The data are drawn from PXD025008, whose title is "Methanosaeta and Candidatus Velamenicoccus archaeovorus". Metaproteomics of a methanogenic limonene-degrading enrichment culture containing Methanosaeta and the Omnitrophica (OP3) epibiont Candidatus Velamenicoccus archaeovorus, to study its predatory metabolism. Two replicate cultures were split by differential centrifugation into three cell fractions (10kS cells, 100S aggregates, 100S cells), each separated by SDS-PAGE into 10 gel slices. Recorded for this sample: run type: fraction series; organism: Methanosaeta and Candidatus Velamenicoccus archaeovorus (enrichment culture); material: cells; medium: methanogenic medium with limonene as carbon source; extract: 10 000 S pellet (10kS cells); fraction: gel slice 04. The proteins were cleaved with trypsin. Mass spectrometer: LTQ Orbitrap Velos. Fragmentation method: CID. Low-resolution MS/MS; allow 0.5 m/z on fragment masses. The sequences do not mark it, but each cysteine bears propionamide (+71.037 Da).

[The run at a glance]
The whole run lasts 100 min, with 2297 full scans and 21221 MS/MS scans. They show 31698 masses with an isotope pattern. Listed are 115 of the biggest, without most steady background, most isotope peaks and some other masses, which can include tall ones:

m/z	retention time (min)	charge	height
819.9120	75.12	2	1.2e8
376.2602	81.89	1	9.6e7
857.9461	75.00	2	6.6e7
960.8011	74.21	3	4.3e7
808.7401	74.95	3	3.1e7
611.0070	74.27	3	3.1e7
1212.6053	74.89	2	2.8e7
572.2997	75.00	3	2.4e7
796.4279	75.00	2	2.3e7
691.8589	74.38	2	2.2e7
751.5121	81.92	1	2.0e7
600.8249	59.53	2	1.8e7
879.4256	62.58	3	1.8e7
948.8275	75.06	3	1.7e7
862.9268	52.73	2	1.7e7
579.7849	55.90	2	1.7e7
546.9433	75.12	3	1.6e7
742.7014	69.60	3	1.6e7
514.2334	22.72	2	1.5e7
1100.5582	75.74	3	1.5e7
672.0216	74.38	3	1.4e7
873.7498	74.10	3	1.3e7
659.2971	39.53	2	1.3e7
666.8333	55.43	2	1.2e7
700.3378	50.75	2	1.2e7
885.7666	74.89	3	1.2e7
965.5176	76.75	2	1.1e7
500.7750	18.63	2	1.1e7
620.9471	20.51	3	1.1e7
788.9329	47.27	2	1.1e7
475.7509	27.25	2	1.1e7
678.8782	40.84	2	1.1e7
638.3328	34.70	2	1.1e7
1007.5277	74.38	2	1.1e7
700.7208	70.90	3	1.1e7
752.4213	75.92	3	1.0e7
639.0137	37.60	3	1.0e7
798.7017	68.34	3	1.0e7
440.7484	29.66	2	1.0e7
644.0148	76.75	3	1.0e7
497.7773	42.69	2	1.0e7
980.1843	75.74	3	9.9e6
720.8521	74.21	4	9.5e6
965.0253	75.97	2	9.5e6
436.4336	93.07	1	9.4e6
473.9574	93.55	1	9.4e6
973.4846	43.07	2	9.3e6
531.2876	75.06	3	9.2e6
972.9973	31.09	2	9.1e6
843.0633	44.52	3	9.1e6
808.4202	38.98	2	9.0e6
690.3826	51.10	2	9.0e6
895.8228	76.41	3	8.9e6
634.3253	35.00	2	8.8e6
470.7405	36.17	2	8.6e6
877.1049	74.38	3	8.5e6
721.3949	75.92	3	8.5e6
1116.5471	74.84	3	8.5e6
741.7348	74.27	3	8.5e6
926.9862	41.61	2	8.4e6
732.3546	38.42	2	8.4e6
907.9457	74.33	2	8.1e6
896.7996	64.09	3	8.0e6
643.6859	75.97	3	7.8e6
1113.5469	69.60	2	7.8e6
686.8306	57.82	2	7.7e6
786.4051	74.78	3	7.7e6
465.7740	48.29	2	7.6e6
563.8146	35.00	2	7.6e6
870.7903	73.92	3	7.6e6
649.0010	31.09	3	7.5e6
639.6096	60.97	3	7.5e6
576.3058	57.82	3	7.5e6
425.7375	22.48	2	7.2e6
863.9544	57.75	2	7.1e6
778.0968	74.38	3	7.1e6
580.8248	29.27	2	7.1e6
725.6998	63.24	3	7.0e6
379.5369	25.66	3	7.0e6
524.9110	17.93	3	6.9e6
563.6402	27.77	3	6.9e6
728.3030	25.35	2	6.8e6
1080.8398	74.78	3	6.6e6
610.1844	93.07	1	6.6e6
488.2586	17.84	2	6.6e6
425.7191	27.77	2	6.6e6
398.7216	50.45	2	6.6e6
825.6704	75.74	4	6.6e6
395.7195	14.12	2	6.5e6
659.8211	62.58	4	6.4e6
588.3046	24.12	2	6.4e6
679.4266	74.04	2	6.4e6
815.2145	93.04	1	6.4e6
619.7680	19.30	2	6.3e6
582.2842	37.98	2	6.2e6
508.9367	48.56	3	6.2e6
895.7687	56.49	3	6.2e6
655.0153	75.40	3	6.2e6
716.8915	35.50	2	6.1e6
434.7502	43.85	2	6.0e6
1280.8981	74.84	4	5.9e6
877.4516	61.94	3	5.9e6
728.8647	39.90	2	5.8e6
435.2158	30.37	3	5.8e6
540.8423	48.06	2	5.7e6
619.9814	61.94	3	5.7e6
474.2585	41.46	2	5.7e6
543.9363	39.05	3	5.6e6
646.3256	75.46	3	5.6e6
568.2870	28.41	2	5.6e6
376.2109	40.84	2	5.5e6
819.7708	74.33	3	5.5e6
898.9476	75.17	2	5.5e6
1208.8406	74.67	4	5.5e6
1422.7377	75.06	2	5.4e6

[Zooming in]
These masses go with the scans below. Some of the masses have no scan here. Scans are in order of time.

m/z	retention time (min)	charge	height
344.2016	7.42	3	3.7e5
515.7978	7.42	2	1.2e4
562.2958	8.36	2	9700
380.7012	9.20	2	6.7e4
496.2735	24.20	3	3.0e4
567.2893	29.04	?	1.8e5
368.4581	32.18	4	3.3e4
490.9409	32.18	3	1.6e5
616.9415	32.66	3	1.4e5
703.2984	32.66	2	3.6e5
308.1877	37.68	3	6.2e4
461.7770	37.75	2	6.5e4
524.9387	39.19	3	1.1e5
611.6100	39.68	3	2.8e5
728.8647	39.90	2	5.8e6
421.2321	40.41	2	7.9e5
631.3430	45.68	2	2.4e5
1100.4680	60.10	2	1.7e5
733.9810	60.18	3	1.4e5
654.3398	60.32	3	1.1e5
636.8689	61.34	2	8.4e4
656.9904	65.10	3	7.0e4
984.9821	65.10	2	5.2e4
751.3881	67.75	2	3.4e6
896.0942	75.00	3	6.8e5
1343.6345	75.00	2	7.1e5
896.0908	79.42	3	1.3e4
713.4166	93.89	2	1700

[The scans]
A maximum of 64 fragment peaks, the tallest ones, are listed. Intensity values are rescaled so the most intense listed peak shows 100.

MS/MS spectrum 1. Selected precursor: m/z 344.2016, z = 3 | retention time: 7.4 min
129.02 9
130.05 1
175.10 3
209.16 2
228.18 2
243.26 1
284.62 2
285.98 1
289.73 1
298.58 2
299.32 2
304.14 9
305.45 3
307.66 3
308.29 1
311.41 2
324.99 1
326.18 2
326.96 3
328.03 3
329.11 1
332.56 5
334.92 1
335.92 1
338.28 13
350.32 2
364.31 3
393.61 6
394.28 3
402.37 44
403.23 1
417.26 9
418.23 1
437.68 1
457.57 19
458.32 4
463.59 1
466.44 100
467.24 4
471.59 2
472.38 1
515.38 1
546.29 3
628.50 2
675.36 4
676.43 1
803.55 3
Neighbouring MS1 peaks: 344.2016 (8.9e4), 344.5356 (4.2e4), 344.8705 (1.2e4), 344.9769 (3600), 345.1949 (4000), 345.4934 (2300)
Hits:
1) VKKEEIER (99%)
Interpreted peaks:
175.10 y1
304.14 y2
307.66 b5 2+
364.31 b6 2+
402.37 y6 2+
417.26 y3
418.23 y3 isotope
457.57 y7-H2O 2+
466.44 y7 2+
546.29 y4
675.36 y5
676.43 y5 isotope
803.55 y6

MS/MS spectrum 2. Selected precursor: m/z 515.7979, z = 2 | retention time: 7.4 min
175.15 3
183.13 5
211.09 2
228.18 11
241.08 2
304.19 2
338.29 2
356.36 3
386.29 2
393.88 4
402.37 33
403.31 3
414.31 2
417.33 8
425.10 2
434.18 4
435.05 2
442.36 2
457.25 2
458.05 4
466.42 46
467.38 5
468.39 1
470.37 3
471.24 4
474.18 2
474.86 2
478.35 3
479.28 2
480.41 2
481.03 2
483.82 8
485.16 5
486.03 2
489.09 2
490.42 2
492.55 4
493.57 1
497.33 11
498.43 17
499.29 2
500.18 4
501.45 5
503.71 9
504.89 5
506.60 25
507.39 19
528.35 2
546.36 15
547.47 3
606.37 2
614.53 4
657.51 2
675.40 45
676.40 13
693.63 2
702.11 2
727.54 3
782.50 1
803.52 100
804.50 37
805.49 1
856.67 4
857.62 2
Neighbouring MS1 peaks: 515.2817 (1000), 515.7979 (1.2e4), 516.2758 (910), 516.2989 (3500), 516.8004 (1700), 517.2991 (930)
The same neutral mass as scan 1, at another charge and at about the same time. The peaks in common include that scan's y1, y2, y3, y4, y5, y6, y6 2+ and y7 2+.
Hits:
1) VKKEEIER (99%)
Interpreted peaks:
175.15 y1
228.18 b2
304.19 y2
356.36 b3
402.37 y6 2+
417.33 y3
466.42 y7 2+
506.60 precursor-H2O 2+
546.36 y4
547.47 y4 isotope
614.53 b5
675.40 y5
676.40 y5 isotope
727.54 b6
803.52 y6
804.50 y6 isotope
856.67 b7
857.62 b7 isotope

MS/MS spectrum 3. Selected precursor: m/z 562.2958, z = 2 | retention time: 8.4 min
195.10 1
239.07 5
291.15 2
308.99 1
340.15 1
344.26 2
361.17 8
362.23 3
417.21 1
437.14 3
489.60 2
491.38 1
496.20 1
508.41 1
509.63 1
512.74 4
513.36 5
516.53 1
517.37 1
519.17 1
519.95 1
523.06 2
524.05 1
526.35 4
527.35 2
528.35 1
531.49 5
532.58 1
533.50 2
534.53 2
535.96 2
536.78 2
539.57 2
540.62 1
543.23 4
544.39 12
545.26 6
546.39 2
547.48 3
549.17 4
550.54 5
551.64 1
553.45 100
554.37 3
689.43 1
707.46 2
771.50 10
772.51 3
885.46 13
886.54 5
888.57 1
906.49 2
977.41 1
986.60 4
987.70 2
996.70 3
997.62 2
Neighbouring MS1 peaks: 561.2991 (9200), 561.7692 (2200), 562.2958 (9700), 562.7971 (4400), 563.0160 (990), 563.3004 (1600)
Hits:
1) HTNPTGVAQAK (99%)
Interpreted peaks:
239.07 b2
553.45 precursor-H2O 2+
771.50 y8
772.51 y8 isotope
885.46 y9
886.54 y9 isotope
986.60 y10
987.70 y10 isotope

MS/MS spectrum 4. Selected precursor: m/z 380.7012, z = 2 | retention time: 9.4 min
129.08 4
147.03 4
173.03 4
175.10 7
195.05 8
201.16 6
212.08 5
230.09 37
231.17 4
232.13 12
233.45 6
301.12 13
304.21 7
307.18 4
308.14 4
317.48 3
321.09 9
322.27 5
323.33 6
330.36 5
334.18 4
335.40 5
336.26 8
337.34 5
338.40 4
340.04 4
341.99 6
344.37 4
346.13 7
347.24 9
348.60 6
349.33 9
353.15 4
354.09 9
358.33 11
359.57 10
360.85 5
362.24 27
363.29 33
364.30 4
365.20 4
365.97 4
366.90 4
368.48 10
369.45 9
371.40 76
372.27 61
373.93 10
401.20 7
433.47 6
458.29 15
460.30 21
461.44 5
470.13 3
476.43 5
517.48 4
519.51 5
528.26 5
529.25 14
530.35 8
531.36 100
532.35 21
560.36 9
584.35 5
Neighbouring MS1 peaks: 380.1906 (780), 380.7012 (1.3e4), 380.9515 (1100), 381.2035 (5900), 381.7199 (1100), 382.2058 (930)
Hits: unknown

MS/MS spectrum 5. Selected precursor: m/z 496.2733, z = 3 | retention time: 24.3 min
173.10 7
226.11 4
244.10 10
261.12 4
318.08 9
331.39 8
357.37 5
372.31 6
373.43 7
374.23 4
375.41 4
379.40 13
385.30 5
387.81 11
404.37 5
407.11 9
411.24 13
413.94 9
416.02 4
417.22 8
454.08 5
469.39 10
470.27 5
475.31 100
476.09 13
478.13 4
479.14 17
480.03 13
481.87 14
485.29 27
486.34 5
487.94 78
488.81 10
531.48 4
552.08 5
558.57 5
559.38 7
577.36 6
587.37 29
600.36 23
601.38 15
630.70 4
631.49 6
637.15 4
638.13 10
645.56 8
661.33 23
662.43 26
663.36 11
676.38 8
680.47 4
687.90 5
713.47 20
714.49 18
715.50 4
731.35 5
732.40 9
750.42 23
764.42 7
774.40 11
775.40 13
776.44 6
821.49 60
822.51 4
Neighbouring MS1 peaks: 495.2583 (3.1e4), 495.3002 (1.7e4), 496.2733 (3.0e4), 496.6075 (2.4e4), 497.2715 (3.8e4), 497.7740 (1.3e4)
Hits:
1) RLDM(+15.99)ELINNPKK (98%)
Interpreted peaks:
331.39 b5 2+
372.31 y3
385.30 b3
387.81 b6 2+
413.94 y7 2+
469.39 y4-NH3 or y8-H2O 2+
600.36 y5
661.33 b5
713.47 y6
774.40 b6

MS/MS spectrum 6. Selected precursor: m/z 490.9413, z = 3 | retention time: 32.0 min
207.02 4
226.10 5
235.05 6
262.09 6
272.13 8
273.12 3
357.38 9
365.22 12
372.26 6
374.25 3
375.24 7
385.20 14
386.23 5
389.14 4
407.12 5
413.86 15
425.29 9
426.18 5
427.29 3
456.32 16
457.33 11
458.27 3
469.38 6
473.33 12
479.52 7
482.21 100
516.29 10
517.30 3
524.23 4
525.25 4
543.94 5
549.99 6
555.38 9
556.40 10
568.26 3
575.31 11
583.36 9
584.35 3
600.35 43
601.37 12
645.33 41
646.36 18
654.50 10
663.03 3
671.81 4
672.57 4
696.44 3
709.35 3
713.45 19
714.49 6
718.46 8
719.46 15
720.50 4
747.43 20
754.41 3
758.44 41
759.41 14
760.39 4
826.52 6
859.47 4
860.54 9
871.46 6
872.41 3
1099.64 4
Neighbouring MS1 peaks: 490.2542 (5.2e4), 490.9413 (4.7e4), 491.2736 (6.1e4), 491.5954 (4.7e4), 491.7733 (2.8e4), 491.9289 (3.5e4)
Against scan 5, the neutral mass is about 16.00 Da lighter. Shared peaks include scan 5's b3, y3, y5, y6 and y7 2+. Moved by the same mass: that scan's b5 to 645.33, b6 to 758.44.
Hits:
1) RLDMELINNPKK (99%)
Interpreted peaks:
357.38 y6 2+
372.26 y3
385.20 b3
386.23 b3 isotope
413.86 y7 2+
516.29 b4
517.30 b4 isotope
543.94 y9 2+
583.36 y5-NH3
584.35 y5-NH3 isotope
600.35 y5
645.33 b5
646.36 b5 isotope
663.03 b11 2+
696.44 y6-NH3
713.45 y6
714.49 y6 isotope
758.44 b6
759.41 b6 isotope
826.52 y7
871.46 b7
872.41 b7 isotope
1099.64 b9

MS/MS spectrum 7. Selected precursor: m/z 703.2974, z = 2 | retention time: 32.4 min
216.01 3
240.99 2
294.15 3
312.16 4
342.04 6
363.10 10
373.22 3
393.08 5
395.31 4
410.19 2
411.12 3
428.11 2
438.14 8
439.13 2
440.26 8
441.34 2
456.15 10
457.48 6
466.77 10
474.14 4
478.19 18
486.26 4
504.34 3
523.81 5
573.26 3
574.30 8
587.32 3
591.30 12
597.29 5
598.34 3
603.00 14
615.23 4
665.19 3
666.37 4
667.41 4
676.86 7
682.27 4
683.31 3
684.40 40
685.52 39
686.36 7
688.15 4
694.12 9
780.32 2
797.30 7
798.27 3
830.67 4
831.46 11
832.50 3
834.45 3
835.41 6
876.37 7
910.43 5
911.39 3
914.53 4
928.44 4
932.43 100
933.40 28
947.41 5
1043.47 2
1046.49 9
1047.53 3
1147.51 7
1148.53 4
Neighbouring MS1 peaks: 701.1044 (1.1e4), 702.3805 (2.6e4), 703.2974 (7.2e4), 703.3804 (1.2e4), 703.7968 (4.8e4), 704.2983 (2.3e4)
Hits:
1) EETNPEDIDGMR (99%)
Interpreted peaks:
342.04 b3-H2O
363.10 y3
456.15 b4-H2O
466.77 y8 2+
474.14 b4
478.19 y4
523.81 y9 2+
573.26 y5-H2O
591.30 y5
682.27 b6-H2O
694.12 precursor-H2O 2+
797.30 b7-H2O
835.41 y7
910.43 b8-H2O
928.44 b8
932.43 y8
933.40 y8 isotope
1043.47 b9
1046.49 y9
1047.53 y9 isotope
1147.51 y10
1148.53 y10 isotope

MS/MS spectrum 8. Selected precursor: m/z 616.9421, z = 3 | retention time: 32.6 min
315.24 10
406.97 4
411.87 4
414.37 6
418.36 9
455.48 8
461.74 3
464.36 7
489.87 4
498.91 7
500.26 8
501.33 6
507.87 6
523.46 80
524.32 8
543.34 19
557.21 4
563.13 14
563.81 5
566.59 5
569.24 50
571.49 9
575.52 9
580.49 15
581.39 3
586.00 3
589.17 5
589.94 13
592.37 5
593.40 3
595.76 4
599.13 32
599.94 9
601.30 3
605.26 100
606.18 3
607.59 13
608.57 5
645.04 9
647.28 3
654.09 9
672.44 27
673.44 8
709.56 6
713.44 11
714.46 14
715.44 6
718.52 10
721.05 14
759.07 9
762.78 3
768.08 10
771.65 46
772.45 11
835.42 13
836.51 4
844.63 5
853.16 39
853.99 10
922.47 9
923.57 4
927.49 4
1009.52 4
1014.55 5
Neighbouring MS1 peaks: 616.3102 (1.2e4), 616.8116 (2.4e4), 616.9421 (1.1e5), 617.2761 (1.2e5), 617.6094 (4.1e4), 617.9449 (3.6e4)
Hits:
1) GSYTM(+15.99)HFSSYEEVPAK (99%)
Interpreted peaks:
315.24 y3
414.37 y4
418.36 y7 2+
455.48 b8-H2O 2+
461.74 y8 2+
464.36 b8 2+
507.87 b9 2+
543.34 y5
569.24 y14 3+
580.49 b10-H2O 2+
645.04 b11-H2O 2+
654.09 b11 2+
672.44 y6
673.44 y6 isotope
718.52 b12 2+
721.05 y12 2+
759.07 b13-H2O 2+
768.08 b13 2+
771.65 y13 2+
835.42 y7
836.51 y7 isotope
853.16 y14 2+
922.47 y8
923.57 y8 isotope
927.49 b8
1009.52 y9
1014.55 b9

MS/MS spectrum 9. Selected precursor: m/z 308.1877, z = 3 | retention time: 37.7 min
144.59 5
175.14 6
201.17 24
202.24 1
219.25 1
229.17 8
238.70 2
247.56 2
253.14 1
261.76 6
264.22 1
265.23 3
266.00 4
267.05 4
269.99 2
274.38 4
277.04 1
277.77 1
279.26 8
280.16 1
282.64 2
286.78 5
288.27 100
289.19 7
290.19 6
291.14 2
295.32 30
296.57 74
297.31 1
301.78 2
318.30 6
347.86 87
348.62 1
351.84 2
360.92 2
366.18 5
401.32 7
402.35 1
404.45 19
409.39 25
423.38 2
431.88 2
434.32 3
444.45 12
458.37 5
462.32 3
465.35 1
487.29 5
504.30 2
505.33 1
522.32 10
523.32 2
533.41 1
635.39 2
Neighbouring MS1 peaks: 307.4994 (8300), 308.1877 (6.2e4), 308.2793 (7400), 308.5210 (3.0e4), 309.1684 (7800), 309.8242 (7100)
Hits:
1) DLHVGLIR (99%)
Interpreted peaks:
175.14 y1
201.17 a2 or y3 2+
229.17 b2
261.76 b5 2+
279.26 y5 2+
288.27 y2
318.30 b6 2+
347.86 y6 2+
366.18 b3
401.32 y3
402.35 y3 isotope
404.45 y7 2+
458.37 y4
504.30 b5-H2O
522.32 b5
523.32 b5 isotope
635.39 b6

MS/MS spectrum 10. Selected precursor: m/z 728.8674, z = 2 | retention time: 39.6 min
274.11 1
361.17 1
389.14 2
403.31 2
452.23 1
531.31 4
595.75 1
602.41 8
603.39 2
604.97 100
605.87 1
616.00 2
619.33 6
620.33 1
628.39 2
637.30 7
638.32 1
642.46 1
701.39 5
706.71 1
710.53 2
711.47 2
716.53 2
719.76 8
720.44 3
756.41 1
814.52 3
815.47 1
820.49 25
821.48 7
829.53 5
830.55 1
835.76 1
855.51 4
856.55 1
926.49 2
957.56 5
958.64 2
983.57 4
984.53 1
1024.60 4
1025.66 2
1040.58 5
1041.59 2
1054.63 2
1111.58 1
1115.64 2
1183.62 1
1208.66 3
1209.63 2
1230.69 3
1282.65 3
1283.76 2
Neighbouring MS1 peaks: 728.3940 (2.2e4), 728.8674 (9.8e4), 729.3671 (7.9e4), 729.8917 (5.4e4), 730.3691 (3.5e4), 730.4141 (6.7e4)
Hits:
1) DAFDRHLADAAVR (60%)
Interpreted peaks:
531.31 y5
602.41 y6
603.39 y6 isotope
855.51 b7
856.55 b7 isotope
926.49 b8
1024.60 b9-NH3
1025.66 b9-NH3 isotope
1183.62 b11
1282.65 b12
1283.76 b12 isotope

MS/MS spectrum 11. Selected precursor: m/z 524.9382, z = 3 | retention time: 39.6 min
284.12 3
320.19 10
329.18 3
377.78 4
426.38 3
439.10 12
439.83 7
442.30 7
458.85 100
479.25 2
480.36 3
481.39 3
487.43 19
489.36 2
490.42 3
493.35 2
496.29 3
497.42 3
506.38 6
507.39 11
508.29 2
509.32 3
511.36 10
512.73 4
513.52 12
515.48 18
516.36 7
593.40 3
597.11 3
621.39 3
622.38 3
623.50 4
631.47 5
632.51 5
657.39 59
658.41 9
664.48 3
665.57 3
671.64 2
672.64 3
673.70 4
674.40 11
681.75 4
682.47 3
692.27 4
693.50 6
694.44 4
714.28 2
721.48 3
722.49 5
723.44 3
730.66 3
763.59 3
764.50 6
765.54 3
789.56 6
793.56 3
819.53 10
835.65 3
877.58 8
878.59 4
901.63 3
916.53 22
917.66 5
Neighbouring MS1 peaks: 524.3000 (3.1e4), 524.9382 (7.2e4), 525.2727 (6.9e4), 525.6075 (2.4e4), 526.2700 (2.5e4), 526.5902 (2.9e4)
Hits:
1) RGDLSQPPEGIFEK (90%)
Interpreted peaks:
320.19 b6-H2O 2+
329.18 b3
377.78 b7 2+
442.30 b4
458.85 y8 2+
511.36 b5-H2O
593.40 y5
657.39 b6
658.41 b6 isotope
722.49 y6
819.53 y7
916.53 y8
917.66 y8 isotope

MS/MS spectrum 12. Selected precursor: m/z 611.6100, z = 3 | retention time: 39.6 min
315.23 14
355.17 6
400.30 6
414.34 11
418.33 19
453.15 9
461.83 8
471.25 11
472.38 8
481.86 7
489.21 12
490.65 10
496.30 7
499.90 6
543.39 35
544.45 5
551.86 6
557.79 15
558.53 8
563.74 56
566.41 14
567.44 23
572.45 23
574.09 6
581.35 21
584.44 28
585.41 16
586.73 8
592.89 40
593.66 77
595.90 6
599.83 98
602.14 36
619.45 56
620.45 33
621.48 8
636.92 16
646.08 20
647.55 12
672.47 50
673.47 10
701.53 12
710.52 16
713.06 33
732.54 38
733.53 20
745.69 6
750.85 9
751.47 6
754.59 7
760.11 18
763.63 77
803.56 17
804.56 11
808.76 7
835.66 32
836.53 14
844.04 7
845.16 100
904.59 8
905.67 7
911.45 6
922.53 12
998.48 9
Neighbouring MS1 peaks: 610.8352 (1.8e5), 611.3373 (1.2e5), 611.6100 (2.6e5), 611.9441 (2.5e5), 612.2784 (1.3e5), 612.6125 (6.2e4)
Against scan 8, the neutral mass is about 16.00 Da lighter. The peaks in common include that scan's y3, y4, y5, y6, y7, y7 2+, y8 and y8 2+. Shifted by that mass, divided by the ion's charge: that scan's b8 to 911.45, b9 to 998.48, b9 2+ to 499.90, b11 2+ to 646.08, b12 2+ to 710.52.
Hits:
1) GSYTMHFSSYEEVPAK (99%)
Interpreted peaks:
315.23 y3
414.34 y4
418.33 y7 2+
461.83 y8 2+
496.30 y9-H2O 2+
499.90 b9 2+
543.39 y5
544.45 y5 isotope
563.74 y14 3+
572.45 b10-H2O 2+
581.35 b10 2+
592.89 y15 3+
636.92 b11-H2O 2+
646.08 b11 2+
647.55 y11 2+
672.47 y6
673.47 y6 isotope
701.53 b12-H2O 2+
710.52 b12 2+
713.06 y12 2+
750.85 b13-H2O 2+
754.59 y13-H2O 2+
760.11 b13 2+
763.63 y13 2+
808.76 b14 2+
835.66 y7
836.53 y7 isotope
844.04 b15 2+
845.16 y14 2+
911.45 b8
922.53 y8
998.48 b9

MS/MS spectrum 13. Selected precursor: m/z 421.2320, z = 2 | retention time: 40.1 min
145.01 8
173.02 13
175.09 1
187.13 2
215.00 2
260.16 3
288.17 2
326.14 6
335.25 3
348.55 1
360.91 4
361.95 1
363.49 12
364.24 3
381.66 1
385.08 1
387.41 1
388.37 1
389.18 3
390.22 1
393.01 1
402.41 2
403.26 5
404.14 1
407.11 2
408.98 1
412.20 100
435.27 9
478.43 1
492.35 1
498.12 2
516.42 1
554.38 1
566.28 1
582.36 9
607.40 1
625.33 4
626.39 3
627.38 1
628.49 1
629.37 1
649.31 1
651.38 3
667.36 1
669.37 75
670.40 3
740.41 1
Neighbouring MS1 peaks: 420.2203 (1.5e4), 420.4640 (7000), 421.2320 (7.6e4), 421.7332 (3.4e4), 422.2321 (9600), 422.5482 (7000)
Hits:
1) TASFFIR (99%)
Interpreted peaks:
145.01 a2
173.02 b2
260.16 b3
288.17 y2
326.14 y5-H2O 2+
335.25 y5 2+
389.18 b4-H2O
412.20 precursor-H2O 2+
435.27 y3
582.36 y4
651.38 y5-H2O
669.37 y5
670.40 y5 isotope

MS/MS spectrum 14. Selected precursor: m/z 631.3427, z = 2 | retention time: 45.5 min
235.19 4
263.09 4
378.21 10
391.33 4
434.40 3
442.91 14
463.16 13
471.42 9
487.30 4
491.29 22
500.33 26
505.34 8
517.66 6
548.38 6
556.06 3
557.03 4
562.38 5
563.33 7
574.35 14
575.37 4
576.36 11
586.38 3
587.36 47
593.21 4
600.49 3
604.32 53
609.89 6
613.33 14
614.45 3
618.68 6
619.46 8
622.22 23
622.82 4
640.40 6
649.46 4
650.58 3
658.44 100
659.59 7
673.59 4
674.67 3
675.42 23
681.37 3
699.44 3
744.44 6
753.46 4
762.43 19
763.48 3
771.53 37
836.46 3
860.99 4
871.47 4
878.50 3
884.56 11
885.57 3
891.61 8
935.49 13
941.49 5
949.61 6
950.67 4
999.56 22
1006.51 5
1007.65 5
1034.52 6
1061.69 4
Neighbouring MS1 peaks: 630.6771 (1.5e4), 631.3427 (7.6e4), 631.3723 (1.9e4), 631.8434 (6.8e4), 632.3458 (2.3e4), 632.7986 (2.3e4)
Hits:
1) YVDLIASPEVR (99%)
Interpreted peaks:
235.19 a2
263.09 b2
378.21 b3
442.91 y8 2+
463.16 a4
491.29 b4
500.33 y4
576.36 a5
586.38 b5-H2O
587.36 y5
604.32 b5
622.22 precursor-H2O 2+
640.40 y6-H2O
658.44 y6
659.59 y6 isotope
675.42 b6
744.44 b7-H2O
753.46 y7-H2O
762.43 b7
763.48 b7 isotope
771.53 y7
884.56 y8
885.57 y8 isotope
999.56 y9

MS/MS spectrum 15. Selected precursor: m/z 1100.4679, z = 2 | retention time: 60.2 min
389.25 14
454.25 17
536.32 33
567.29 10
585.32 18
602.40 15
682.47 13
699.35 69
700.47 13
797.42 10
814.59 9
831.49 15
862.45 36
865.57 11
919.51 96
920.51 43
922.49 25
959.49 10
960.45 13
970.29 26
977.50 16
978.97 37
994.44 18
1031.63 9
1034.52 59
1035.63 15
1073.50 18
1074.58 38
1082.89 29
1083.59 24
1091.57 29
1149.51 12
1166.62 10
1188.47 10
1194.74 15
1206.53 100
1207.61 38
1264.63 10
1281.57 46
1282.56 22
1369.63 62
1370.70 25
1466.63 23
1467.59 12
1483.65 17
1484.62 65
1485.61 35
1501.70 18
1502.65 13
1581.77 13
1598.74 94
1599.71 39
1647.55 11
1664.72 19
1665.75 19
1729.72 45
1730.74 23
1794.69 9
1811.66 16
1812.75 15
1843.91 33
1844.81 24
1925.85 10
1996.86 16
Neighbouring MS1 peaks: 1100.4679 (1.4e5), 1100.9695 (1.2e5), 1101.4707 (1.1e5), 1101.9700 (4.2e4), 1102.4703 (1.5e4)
Hits:
1) SGVLNMNDYDGN(+0.98)GYYFNAGK (99%)
Interpreted peaks:
389.25 y4
454.25 b5-NH3
536.32 y5
585.32 b6-NH3
602.40 b6
682.47 y6-NH3
699.35 y6
700.47 y6 isotope
831.49 b8
862.45 y7
865.57 y15 2+
919.51 y8
920.51 y8 isotope
922.49 y16 2+
977.50 b9-NH3
978.97 y17 2+
994.44 b9
1034.52 y9
1035.63 y9 isotope
1073.50 y10-H2O
1149.51 b11-NH3
1166.62 b11
1188.47 y11-H2O
1206.53 y11
1207.61 y11 isotope
1264.63 b12-NH3
1281.57 b12
1282.56 b12 isotope
1369.63 y12
1370.70 y12 isotope
1466.63 y13-H2O
1483.65 b14-H2O
1484.62 y13
1485.61 y13 isotope
1501.70 b14
1502.65 b14 isotope
1598.74 y14
1599.71 y14 isotope
1664.72 b15
1665.75 b15 isotope
1729.72 y15
1730.74 y15 isotope
1794.69 b16-NH3
1811.66 b16
1812.75 b16 isotope
1843.91 y16
1844.81 y16 isotope
1925.85 b17
1996.86 b18

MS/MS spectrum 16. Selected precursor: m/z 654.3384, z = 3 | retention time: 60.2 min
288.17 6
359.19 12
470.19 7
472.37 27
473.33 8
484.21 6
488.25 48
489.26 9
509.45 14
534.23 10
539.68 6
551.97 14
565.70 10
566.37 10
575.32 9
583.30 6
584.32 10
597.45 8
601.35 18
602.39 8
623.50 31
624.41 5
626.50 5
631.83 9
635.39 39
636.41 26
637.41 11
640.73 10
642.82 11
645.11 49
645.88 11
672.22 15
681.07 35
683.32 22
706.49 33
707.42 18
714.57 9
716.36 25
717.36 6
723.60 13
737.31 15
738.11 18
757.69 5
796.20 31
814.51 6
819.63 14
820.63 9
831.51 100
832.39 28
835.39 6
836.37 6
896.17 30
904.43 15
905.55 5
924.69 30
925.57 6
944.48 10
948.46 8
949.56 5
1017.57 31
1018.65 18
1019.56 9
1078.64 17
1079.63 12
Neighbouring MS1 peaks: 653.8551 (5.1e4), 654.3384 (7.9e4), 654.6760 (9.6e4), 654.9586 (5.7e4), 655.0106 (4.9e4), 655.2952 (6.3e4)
Hits:
1) LGEAYKLELIDDIPDEK (90%)
Interpreted peaks:
470.19 y4-H2O
488.25 y4
489.26 y4 isotope
509.45 b9 2+
534.23 b5
565.70 b10 2+
583.30 y5-H2O
584.32 y5-NH3
601.35 y5
602.39 y5 isotope
623.50 b11 2+
681.07 b12 2+
714.57 y12 2+
716.36 y6
717.36 y6 isotope
737.31 b13 2+
796.20 y13 2+
831.51 y14 2+ or y7
896.17 y15 2+
904.43 b8
905.55 b8 isotope
924.69 y16 2+
944.48 y8
1017.57 b9
1018.65 b9 isotope

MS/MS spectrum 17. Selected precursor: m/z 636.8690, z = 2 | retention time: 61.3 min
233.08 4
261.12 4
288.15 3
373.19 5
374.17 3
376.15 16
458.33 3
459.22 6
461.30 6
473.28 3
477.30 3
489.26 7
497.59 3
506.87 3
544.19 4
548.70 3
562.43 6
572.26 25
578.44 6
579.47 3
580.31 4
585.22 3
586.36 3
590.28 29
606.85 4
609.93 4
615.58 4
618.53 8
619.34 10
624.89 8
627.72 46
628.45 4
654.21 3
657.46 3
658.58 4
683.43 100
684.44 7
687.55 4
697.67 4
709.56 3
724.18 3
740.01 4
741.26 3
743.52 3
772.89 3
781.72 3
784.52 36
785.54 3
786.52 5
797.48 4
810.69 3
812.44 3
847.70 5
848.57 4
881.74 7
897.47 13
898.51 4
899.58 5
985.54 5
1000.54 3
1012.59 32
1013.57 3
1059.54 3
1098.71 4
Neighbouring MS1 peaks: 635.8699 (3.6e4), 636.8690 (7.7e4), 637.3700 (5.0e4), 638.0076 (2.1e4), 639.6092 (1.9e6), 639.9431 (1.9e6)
Hits:
1) IFDLTPQGIIR (99%)
Interpreted peaks:
233.08 a2
261.12 b2
288.15 y2
376.15 b3
458.33 y4
461.30 a4
489.26 b4
572.26 b5-H2O
586.36 y5
590.28 b5
627.72 precursor-H2O 2+
683.43 y6
684.44 y6 isotope
784.52 y7
785.54 y7 isotope
797.48 b7-H2O
897.47 y8
898.51 y8 isotope
985.54 b9
1012.59 y9
1013.57 y9 isotope
1098.71 b10

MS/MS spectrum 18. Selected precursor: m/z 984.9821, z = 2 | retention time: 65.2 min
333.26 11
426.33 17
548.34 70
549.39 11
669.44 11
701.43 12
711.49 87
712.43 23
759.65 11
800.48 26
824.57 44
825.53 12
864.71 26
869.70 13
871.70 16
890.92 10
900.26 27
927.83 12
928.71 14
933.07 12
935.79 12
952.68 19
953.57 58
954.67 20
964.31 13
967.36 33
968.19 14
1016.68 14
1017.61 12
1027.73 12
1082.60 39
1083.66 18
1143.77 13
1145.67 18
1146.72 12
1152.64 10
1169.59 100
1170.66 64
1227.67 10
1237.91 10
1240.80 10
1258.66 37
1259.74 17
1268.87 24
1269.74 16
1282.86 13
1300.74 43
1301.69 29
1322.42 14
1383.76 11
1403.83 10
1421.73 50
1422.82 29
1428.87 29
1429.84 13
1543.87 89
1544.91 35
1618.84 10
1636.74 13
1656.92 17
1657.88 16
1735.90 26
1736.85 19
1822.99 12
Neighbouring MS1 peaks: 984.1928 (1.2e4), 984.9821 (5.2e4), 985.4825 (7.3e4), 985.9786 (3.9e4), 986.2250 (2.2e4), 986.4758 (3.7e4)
Hits:
1) VAAAIDQMSEELYSQVSK (99%)
Interpreted peaks:
333.26 y3
426.33 b5
548.34 y5
549.39 y5 isotope
669.44 b7
711.49 y6
712.43 y6 isotope
800.48 b8
824.57 y7
825.53 y7 isotope
864.71 y15 2+
900.26 y16 2+
935.79 y17 2+
953.57 y8
954.67 y8 isotope
1016.68 b10
1082.60 y9
1083.66 y9 isotope
1145.67 b11
1146.72 b11 isotope
1152.64 y10-NH3
1169.59 y10
1170.66 y10 isotope
1258.66 b12
1259.74 b12 isotope
1300.74 y11
1301.69 y11 isotope
1421.73 b13
1422.82 b13 isotope
1428.87 y12
1429.84 y12 isotope
1543.87 y13
1544.91 y13 isotope
1618.84 b15-H2O
1636.74 b15
1656.92 y14
1657.88 y14 isotope
1735.90 b16
1736.85 b16 isotope
1822.99 b17

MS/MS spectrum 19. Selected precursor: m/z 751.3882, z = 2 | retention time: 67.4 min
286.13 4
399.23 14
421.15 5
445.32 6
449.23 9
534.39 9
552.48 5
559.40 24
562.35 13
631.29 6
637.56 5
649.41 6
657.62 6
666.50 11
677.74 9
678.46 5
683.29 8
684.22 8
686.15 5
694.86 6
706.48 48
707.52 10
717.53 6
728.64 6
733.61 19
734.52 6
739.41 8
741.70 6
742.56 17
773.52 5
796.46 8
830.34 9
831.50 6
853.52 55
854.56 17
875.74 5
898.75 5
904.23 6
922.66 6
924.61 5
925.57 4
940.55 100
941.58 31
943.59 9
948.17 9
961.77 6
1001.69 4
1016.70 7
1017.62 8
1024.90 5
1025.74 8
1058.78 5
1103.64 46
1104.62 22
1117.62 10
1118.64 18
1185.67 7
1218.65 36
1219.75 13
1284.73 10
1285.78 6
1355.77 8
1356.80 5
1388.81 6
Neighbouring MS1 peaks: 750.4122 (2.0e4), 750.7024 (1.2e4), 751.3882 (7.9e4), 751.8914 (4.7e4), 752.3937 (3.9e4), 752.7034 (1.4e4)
Hits: unknown

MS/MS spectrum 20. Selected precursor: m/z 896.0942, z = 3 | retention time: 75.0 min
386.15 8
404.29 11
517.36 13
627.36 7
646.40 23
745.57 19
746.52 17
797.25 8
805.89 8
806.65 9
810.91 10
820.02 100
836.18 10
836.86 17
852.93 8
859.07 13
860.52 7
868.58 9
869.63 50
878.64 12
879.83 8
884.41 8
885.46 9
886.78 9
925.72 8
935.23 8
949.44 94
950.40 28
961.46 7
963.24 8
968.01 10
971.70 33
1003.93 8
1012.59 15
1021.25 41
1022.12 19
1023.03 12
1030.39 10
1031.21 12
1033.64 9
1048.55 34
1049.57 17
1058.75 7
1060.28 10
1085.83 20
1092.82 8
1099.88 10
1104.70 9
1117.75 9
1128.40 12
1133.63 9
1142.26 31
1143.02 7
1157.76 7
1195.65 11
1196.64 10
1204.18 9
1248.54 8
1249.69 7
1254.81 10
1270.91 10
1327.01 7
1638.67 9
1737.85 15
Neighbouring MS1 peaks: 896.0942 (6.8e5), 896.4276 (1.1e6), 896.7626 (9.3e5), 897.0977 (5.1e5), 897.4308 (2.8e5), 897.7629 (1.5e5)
Hits:
1) TGSFSFGGGYSSIDQFVGFVEIEQK (90%)
Interpreted peaks:
386.15 y3-H2O
404.29 y3
517.36 y4
627.36 b6
646.40 y5
745.57 y6
810.91 b16-H2O 2+ or y14-H2O 2+
820.02 y14 2+ or b16 2+
860.52 b17-H2O 2+
869.63 b17 2+
949.44 y8
950.40 y8 isotope
961.46 b10
971.70 b19 2+
1021.25 b20 2+
1030.39 b11-H2O or y19 2+
1048.55 y9 or b11
1085.83 b21 2+
1142.26 b22 2+
1195.65 y10
1196.64 y10 isotope
1248.54 b13
1249.69 b13 isotope
1270.91 b24 2+
1638.67 b16
1737.85 b17

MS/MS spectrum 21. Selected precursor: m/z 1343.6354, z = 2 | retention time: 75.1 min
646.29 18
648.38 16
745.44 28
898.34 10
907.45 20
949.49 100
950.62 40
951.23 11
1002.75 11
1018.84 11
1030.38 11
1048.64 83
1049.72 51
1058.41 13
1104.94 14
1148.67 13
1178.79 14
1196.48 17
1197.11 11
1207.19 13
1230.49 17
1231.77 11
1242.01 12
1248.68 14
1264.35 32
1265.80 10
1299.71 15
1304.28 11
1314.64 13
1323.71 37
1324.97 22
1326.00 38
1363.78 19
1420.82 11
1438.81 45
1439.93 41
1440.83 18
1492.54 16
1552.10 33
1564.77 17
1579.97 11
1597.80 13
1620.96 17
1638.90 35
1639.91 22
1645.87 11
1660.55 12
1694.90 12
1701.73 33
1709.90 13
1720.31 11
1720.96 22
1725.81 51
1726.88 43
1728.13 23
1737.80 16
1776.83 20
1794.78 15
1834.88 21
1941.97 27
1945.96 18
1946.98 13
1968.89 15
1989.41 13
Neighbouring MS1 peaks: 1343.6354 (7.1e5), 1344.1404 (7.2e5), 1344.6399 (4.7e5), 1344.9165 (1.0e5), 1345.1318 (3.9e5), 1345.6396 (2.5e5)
The same neutral mass as scan 20, at another charge and at about the same time. Recurring here: scan 20's b13, b17, y5, y6 and y8.
Hits:
1) TGSFSFGGGYSSIDQFVGFVEIEQK (99%)
Interpreted peaks:
646.29 y5
745.44 y6
949.49 y8
950.62 y8 isotope
1030.38 b11-H2O or y19 2+
1048.64 y9 or b11
1230.49 b13-H2O
1248.68 b13
1323.71 y11
1363.78 b14
1420.82 y12-H2O
1438.81 y12
1439.93 y12 isotope
1552.10 y13
1620.96 y14-H2O or b16-H2O
1638.90 y14
1639.91 y14 isotope
1720.96 b17-NH3
1725.81 y15
1726.88 y15 isotope
1737.80 b17
1776.83 b18-H2O
1794.78 b18
1941.97 b19
1945.96 y17
1946.98 y17 isotope

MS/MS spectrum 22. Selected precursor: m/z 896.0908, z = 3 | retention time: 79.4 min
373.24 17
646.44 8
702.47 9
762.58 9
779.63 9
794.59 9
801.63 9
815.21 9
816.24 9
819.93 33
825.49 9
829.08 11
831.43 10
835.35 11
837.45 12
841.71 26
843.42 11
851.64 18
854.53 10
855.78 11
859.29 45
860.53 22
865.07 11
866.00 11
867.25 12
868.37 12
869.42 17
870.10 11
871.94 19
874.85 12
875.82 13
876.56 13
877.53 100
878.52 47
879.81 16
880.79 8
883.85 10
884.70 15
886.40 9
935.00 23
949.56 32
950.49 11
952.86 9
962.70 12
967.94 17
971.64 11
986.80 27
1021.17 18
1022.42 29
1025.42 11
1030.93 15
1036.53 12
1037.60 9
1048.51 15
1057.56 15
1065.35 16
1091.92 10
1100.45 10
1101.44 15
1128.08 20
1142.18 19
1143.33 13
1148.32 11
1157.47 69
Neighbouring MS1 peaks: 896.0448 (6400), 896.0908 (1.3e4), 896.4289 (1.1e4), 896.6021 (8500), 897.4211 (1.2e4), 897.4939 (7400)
The same precursor as scan 20, but 4 min later. Shared peaks include scan 20's b17 2+, b19 2+, b20 2+, b22 2+, y5 and y8.
Hits:
1) TGSFSFGGGYSSIDQFVGFVEIEQK (60%)
Interpreted peaks:
646.44 y5
819.93 y14 2+ or b16 2+
869.42 b17 2+
949.56 y8
950.49 y8 isotope
971.64 b19 2+
1021.17 b20 2+
1048.51 b11 or y9
1142.18 b22 2+

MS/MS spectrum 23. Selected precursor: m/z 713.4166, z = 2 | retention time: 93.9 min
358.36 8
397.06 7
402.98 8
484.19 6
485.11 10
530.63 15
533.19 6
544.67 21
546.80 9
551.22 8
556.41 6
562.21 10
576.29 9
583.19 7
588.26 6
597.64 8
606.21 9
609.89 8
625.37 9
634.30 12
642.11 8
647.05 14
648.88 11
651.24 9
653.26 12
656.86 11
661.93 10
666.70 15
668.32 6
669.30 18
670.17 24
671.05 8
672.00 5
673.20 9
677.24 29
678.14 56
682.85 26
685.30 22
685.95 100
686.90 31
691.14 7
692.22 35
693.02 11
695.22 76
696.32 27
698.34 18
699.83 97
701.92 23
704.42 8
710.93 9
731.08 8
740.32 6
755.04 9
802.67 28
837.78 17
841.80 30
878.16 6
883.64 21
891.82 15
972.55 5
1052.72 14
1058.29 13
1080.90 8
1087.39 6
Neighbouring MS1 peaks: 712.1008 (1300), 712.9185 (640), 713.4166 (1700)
Hits: none found

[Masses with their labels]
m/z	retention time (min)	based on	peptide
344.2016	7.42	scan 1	VKKEEIER
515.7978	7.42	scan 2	VKKEEIER
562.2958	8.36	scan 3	HTNPTGVAQAK
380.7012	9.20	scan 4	unassigned
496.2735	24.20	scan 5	RLDM(+15.99)ELINNPKK
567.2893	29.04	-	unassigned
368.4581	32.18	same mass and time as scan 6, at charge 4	RLDMELINNPKK
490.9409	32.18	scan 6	RLDMELINNPKK
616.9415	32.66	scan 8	GSYTM(+15.99)HFSSYEEVPAK
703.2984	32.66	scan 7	EETNPEDIDGMR
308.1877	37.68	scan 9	DLHVGLIR
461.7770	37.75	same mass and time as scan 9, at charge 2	DLHVGLIR
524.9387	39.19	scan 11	RGDLSQPPEGIFEK
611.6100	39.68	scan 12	GSYTMHFSSYEEVPAK
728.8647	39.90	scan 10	DAFDRHLADAAVR (uncertain)
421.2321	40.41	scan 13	TASFFIR
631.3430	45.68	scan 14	YVDLIASPEVR
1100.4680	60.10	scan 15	SGVLNMNDYDGN(+0.98)GYYFNAGK
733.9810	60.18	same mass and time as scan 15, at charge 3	SGVLNMNDYDGN(+0.98)GYYFNAGK
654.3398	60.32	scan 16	LGEAYKLELIDDIPDEK
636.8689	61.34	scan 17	IFDLTPQGIIR
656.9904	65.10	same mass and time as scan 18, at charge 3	VAAAIDQMSEELYSQVSK
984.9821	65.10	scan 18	VAAAIDQMSEELYSQVSK
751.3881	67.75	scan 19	unassigned
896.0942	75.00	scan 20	TGSFSFGGGYSSIDQFVGFVEIEQK
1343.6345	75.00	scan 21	TGSFSFGGGYSSIDQFVGFVEIEQK
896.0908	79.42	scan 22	TGSFSFGGGYSSIDQFVGFVEIEQK (uncertain)
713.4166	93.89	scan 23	unassigned